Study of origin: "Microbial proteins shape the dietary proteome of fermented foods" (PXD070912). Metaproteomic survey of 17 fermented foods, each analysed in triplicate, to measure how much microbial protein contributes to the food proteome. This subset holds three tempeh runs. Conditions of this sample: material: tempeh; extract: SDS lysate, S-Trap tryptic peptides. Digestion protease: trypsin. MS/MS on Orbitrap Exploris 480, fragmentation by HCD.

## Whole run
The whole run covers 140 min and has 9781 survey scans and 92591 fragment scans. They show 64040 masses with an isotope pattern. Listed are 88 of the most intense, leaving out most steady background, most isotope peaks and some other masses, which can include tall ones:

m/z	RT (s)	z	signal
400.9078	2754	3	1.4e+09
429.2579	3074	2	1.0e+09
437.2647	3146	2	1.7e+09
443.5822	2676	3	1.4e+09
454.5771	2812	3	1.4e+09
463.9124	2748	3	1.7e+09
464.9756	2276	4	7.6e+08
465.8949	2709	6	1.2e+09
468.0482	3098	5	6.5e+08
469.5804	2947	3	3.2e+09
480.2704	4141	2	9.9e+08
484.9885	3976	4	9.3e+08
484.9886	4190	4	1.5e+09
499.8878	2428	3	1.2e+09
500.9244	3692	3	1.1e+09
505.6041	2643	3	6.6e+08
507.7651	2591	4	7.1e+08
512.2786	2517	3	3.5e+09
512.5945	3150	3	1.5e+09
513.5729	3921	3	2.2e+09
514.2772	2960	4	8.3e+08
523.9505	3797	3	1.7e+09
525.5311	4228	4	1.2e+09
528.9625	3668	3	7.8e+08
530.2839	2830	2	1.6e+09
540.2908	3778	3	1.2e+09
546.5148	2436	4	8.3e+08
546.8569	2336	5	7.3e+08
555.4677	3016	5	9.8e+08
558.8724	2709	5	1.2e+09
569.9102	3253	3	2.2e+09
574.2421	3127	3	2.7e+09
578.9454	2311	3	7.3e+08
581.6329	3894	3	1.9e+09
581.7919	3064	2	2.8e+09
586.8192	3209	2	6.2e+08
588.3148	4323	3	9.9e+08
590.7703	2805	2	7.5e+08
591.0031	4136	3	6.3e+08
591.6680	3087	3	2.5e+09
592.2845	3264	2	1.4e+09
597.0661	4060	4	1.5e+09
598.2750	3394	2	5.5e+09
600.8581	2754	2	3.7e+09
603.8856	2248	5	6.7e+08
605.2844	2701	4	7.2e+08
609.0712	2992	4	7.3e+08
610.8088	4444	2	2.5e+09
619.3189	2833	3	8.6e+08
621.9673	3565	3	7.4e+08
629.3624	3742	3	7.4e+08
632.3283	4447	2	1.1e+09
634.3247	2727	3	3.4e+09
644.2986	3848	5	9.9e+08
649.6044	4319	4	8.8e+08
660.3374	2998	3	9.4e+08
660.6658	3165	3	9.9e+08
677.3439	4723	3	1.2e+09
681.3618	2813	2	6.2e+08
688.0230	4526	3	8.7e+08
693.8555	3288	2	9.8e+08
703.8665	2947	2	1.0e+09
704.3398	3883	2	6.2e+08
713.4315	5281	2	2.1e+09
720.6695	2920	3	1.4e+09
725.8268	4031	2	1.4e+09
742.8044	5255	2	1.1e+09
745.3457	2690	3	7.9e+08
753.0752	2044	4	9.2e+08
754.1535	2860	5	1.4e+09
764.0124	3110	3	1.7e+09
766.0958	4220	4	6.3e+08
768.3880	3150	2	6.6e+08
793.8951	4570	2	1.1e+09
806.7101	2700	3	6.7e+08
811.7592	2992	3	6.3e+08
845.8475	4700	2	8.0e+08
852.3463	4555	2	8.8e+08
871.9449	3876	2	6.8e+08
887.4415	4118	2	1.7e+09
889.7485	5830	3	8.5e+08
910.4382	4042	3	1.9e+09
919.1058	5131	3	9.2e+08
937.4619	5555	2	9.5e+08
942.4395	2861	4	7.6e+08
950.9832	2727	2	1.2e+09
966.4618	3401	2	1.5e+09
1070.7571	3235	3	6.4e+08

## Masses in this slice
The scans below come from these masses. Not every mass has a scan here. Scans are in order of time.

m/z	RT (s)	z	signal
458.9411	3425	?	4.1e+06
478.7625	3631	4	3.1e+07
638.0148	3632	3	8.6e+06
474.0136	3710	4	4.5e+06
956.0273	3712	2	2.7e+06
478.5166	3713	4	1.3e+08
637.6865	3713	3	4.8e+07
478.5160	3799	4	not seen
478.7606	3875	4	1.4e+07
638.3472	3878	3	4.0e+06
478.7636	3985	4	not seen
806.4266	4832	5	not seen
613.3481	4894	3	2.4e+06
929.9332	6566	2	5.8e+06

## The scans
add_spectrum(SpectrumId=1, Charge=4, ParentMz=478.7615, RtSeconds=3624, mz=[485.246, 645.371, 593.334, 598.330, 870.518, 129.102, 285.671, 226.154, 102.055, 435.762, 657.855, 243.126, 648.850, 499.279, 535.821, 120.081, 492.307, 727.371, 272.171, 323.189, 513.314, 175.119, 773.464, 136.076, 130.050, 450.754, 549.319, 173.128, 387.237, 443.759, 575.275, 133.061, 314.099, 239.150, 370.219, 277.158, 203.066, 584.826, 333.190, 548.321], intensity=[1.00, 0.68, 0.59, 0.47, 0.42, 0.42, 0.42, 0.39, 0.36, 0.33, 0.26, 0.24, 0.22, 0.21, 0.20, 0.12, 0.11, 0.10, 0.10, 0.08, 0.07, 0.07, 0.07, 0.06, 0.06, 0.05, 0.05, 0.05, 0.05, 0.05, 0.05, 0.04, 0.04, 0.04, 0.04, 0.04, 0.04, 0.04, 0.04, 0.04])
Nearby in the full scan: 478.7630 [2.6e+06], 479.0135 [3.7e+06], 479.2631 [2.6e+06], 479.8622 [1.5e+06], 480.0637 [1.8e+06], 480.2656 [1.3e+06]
Best candidate: VRNDLEN[+0.9840]SLPKPYLPR
Assignment confidence: near certain, 99%
Next best: none
Interpreted peaks: 175.119: y1, 272.171: y2, 548.321: y4, 645.371: y5, 323.189: y5^2, 773.464: y6, 387.237: y6^2, 870.518: y7, 435.762: y7^2, 492.307: y8^2, 535.821: y9^2, 593.334: y10^2, 657.855: y11^2, 370.219: b3, 485.246: b4, 243.126: b4^2, 598.330: b5, 727.371: b6, 584.826: y10-17^2, 648.850: y11-18^2, 239.150: b2-17, 120.081: b2-17^2, 203.066: int(N[+0.9840]S), 226.154: int(PK), 102.055: Imm-E, 136.076: Imm-Y

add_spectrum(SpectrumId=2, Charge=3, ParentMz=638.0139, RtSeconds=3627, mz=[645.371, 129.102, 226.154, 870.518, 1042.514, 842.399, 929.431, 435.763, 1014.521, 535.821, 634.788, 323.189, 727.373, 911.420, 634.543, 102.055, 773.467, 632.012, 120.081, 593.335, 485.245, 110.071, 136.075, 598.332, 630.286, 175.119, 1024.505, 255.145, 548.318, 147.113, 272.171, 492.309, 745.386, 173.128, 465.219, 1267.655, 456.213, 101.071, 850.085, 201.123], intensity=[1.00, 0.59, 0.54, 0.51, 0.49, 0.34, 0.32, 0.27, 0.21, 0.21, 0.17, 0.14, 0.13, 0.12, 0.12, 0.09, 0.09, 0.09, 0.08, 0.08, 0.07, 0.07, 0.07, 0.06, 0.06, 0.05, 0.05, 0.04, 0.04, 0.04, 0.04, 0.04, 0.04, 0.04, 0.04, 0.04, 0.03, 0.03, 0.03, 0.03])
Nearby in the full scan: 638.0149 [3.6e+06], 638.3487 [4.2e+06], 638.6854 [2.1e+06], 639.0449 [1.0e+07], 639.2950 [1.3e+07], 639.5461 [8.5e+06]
The same neutral mass as scan 1, in a different charge state and at about the same time. The peaks in common include scan 1's y5, y5^2, y6, y7, y7^2, y8^2, y9^2 and y10^2.
Best candidate: VRNDLEN[+0.9840]SLPKPYLPR
Assignment confidence: near certain, 99%
Next best: none
Interpreted peaks: 175.119: y1, 272.171: y2, 548.318: y4, 645.371: y5, 323.189: y5^2, 773.467: y6, 870.518: y7, 435.763: y7^2, 492.309: y8^2, 535.821: y9^2, 593.335: y10^2, 485.245: b4, 598.332: b5, 727.373: b6, 842.399: b7, 929.431: b8, 465.219: b8^2, 1042.514: b9, 1267.655: b11, 255.145: y2-17, 120.081: b2-17^2, 911.420: b8-18, 456.213: b8-18^2, 1024.505: b9-18, 1014.521: a9, 632.012: parent-18^3, 173.128: int(SL-28), 201.123: int(SL), 226.154: int(PK), 102.055: Imm-E, 136.075: Imm-Y

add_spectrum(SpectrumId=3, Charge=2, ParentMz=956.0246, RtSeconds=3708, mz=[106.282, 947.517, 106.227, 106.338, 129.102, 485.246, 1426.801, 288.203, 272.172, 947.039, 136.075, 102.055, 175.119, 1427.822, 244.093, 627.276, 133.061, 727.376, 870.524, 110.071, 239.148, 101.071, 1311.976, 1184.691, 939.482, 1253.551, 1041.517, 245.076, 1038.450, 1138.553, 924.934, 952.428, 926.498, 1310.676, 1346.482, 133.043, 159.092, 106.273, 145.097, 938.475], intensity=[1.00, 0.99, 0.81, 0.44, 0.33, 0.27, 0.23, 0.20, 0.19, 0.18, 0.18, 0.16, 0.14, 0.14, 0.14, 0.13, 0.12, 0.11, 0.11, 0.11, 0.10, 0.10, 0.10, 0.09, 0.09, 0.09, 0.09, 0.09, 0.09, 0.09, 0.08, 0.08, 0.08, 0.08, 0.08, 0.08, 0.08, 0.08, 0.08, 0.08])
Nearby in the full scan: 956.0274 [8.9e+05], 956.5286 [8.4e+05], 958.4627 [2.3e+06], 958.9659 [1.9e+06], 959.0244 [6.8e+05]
Against scan 1, the neutral mass is about 0.98 Da lighter. Shared peaks include that scan's b4, b6, y1, y2 and y7.
Best candidate: VRNDLENSLPKPYLPR
Assignment confidence: very likely, 90%
Next best: none
Interpreted peaks: 175.119: y1, 272.172: y2, 870.524: y7, 1184.691: y10, 1426.801: y12, 485.246: b4, 727.376: b6, 1041.517: b9, 239.148: b2-17, 947.039: parent-18^2, 947.517: parent-17^2, 102.055: Imm-E, 136.075: Imm-Y

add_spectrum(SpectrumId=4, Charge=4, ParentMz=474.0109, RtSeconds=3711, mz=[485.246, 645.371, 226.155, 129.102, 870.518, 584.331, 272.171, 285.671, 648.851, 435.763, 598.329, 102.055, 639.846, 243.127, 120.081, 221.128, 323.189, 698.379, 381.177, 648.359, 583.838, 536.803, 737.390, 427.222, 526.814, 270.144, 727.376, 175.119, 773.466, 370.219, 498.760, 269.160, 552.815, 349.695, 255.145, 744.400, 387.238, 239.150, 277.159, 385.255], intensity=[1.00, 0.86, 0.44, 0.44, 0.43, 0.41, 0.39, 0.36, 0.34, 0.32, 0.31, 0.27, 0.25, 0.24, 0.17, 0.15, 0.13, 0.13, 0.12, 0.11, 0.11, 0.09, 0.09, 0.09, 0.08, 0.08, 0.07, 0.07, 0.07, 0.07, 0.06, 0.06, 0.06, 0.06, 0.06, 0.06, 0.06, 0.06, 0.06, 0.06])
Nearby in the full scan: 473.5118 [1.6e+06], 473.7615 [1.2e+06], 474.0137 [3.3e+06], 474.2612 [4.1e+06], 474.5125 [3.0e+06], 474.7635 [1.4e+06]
Relative to scan 3, this peptide measures about 18.02 Da lighter. Shared peaks include that scan's b4, b6, y1, y2 and y7.
Best candidate: VRNDLENS[-18.0106]LPKPYLPR
Assignment confidence: very likely, 85%
Next best: none
Interpreted peaks: 175.119: y1, 272.171: y2, 385.255: y3, 645.371: y5, 323.189: y5^2, 773.466: y6, 387.238: y6^2, 870.518: y7, 435.763: y7^2, 526.814: y9^2, 583.838: y10^2, 648.359: y11^2, 370.219: b3, 485.246: b4, 243.127: b4^2, 598.329: b5, 727.376: b6, 255.145: y2-17, 639.846: y11-17^2, 239.150: b2-17, 120.081: b2-17^2, 226.155: int(PK), 102.055: Imm-E

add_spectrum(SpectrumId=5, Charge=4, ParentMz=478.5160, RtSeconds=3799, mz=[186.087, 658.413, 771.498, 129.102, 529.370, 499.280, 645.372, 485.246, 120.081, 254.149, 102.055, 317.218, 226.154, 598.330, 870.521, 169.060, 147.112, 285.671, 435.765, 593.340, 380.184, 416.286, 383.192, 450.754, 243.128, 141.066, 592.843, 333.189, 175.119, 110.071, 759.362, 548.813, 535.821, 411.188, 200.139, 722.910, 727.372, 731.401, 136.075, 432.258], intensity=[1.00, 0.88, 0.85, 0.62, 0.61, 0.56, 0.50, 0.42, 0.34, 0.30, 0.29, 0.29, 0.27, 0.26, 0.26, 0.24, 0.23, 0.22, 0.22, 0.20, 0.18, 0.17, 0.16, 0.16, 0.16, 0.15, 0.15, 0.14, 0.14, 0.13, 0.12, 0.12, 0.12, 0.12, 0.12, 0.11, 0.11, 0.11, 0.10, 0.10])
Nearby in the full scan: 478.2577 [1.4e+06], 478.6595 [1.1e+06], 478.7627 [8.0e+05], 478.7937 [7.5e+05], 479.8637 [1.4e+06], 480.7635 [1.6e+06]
Same neutral mass as scan 3, at another charge, but 2 min later. The peaks in common include scan 3's b4, b6, y1 and y7.
Best candidate: VRNDLENSLPKPYLPR
Assignment confidence: very likely, 90%
Next best: none
Interpreted peaks: 175.119: y1, 645.372: y5, 870.521: y7, 435.765: y7^2, 535.821: y9^2, 592.843: y10^2, 485.246: b4, 243.128: b4^2, 598.330: b5, 727.372: b6, 120.081: b2-17^2, 102.055: Imm-E, 136.075: Imm-Y, 593.340: y10^2 13C

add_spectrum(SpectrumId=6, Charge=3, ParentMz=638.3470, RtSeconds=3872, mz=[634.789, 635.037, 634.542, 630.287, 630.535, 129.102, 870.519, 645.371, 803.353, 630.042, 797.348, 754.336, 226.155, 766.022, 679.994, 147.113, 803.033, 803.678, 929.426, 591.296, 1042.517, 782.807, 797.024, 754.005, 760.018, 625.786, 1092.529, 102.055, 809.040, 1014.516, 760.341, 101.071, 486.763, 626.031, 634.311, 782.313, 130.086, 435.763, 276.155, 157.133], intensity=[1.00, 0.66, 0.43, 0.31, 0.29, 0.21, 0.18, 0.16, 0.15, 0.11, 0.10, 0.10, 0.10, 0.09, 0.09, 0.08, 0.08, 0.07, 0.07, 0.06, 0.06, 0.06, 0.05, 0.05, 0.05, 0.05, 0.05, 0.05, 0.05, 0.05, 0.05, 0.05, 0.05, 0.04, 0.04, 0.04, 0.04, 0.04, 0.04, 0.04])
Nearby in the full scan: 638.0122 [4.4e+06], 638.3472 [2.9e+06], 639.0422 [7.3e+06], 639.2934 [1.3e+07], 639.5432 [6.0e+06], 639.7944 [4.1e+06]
Best candidate: no confident match

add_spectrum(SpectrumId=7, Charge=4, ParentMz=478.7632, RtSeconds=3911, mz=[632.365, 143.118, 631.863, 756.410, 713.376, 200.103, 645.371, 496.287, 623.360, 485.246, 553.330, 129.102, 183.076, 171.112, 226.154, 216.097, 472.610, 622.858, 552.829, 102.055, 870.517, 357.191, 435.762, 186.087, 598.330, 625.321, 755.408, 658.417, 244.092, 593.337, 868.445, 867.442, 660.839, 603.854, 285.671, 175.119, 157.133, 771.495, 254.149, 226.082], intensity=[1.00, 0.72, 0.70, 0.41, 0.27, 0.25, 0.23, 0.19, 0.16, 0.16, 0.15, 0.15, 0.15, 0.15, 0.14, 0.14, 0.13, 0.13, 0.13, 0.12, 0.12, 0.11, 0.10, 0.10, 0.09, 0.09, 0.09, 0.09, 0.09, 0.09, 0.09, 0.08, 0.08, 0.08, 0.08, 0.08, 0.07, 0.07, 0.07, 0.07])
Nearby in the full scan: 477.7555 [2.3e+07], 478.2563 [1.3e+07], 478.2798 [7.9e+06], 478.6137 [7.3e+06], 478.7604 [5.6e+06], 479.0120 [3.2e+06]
Same neutral mass as scan 2, at another charge, but 5 min later. The peaks in common include that scan's b4, b5, y1, y5, y7, y7^2 and y10^2.
Best candidate: VRNDLEN[+0.9840]SLPKPYLPR
Assignment confidence: likely, 80%
Next best: none
Interpreted peaks: 175.119: y1, 645.371: y5, 870.517: y7, 435.762: y7^2, 593.337: y10^2, 485.246: b4, 598.330: b5, 102.055: Imm-E

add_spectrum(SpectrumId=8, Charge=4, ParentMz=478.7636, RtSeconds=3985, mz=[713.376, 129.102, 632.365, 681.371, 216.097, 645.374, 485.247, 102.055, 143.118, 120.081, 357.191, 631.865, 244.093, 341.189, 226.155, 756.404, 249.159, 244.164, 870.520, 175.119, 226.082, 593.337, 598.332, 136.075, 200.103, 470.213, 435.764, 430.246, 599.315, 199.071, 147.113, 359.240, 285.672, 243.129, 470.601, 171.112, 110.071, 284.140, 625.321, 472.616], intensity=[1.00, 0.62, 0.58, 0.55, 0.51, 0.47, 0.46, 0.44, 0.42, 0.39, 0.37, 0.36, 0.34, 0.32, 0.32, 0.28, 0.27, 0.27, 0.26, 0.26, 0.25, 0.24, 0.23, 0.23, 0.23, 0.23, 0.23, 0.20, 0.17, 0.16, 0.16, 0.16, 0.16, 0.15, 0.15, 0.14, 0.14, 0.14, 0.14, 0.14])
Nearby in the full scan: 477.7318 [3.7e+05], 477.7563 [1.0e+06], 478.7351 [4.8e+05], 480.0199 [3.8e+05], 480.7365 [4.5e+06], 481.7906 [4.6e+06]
Best candidate: VRNDLEN[+0.9840]SLPKPYLPR
Assignment confidence: toss-up, 40%
Next best: none
Interpreted peaks: 175.119: y1, 645.374: y5, 870.520: y7, 435.764: y7^2, 593.337: y10^2, 485.247: b4, 243.129: b4^2, 598.332: b5, 120.081: b2-17^2, 102.055: Imm-E, 136.075: Imm-Y

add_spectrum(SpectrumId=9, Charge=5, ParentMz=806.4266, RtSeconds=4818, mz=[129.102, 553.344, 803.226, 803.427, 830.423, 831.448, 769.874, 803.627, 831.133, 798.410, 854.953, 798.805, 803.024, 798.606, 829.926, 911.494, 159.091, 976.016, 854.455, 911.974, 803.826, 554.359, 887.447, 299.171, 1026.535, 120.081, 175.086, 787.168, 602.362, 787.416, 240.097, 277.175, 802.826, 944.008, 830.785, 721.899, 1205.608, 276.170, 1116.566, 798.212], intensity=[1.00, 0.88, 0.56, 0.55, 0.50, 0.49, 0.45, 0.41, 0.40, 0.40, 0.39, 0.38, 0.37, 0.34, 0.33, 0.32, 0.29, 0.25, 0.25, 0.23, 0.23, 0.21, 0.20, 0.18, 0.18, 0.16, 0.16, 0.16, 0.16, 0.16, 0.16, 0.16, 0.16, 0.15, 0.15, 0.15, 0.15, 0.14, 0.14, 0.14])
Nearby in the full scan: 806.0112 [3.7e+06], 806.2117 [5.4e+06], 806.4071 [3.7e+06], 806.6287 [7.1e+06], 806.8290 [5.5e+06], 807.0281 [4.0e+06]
Best candidate: [+42.0106]-SQEQLKKPQGEQDPIKYGDVFKVSDELAFKPIAPR
Assignment confidence: toss-up, 55%
Next best: none
Interpreted peaks: 553.344: y5, 277.175: y5^2, 721.899: y13^2, 830.785: y22^3, 769.874: b13^2, 1116.566: b29^3, 240.097: b2-18, 802.826: parent-18^5, 803.024: parent-17^5, 120.081: Imm-F, 803.226: parent-17^5 13C, 803.427: parent-17^5 13C2, 803.627: parent-17^5 13C3

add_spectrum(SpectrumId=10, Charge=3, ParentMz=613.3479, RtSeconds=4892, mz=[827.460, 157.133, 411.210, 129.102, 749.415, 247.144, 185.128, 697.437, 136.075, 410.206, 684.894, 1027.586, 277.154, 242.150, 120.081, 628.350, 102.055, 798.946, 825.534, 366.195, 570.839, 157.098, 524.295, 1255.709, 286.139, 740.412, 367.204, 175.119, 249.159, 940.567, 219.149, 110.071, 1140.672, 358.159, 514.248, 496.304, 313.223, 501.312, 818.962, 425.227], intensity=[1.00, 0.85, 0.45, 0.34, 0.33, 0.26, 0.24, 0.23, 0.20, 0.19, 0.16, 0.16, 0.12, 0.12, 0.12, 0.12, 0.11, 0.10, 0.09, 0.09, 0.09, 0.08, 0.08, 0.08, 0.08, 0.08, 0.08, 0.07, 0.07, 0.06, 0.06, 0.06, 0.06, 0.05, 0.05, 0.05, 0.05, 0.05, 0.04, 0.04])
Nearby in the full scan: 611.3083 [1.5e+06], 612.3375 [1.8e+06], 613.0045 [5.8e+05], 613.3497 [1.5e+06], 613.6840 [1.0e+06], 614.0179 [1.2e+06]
Best candidate: AIGVELDLSDKPVGLGVR
Assignment confidence: near certain, 99%
Next best: none
Interpreted peaks: 175.119: y1, 501.312: y5, 697.437: y7, 825.534: y8, 1027.586: y10, 1140.672: y11, 570.839: y11^2, 1255.709: y12, 628.350: y12^2, 684.894: y13^2, 749.415: y14^2, 798.946: y15^2, 827.460: y16^2, 185.128: b2, 242.150: b3, 740.412: y14-18^2, 157.133: a2, 129.102: int(GV-28), 157.098: int(GV), 286.139: int(GVE), 358.159: int(ELD), 102.055: Imm-E

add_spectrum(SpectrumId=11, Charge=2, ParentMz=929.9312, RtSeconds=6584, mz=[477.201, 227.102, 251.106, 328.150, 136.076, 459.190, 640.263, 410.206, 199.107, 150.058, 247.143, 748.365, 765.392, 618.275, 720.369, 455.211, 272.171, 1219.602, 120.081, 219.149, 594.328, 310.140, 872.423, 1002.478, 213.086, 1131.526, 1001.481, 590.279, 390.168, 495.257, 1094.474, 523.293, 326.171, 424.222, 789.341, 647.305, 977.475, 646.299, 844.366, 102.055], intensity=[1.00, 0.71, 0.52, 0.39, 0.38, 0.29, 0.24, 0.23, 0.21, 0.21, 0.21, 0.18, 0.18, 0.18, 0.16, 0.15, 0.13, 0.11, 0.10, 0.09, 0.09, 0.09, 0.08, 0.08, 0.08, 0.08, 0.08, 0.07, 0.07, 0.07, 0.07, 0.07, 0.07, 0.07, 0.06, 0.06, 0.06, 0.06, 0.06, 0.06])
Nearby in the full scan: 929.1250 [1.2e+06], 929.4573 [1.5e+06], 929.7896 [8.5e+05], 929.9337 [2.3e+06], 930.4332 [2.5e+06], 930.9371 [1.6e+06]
Best candidate: VFYLAGNPDIEYPETM
Assignment confidence: near certain, 99%
Next best: none
Interpreted peaks: 150.058: y1, 251.106: y2, 477.201: y4, 640.263: y5, 1094.474: y9, 247.143: b2, 410.206: b3, 523.293: b4, 594.328: b5, 765.392: b7, 977.475: b9, 1219.602: b11, 459.190: y4-18, 748.365: b7-17, 219.149: a2, 199.107: int(PE-28), 213.086: int(PD), 227.102: int(PE), 310.140: int(PET-18), 326.171: int(PDI), 328.150: int(PET), 390.168: int(EYP), 424.222: int(FYL), 455.211: int(PDIE), 495.257: int(FYLA), 618.275: int(PDIEY), 102.055: Imm-E, 120.081: Imm-F, 136.076: Imm-Y

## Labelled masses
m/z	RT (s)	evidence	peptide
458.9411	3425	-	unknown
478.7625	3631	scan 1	VRNDLEN[+0.9840]SLPKPYLPR
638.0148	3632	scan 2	VRNDLEN[+0.9840]SLPKPYLPR
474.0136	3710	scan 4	VRNDLENS[-18.0106]LPKPYLPR
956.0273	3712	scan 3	VRNDLENSLPKPYLPR
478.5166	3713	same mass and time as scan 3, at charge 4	VRNDLENSLPKPYLPR
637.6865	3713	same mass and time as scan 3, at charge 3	VRNDLENSLPKPYLPR
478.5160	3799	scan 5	VRNDLENSLPKPYLPR
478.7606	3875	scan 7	VRNDLEN[+0.9840]SLPKPYLPR (uncertain)
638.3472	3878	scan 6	unknown
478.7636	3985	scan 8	VRNDLEN[+0.9840]SLPKPYLPR (only a guess)
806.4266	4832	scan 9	[+42.0106]-SQEQLKKPQGEQDPIKYGDVFKVSDELAFKPIAPR (uncertain)
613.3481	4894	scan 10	AIGVELDLSDKPVGLGVR
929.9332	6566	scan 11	VFYLAGNPDIEYPETM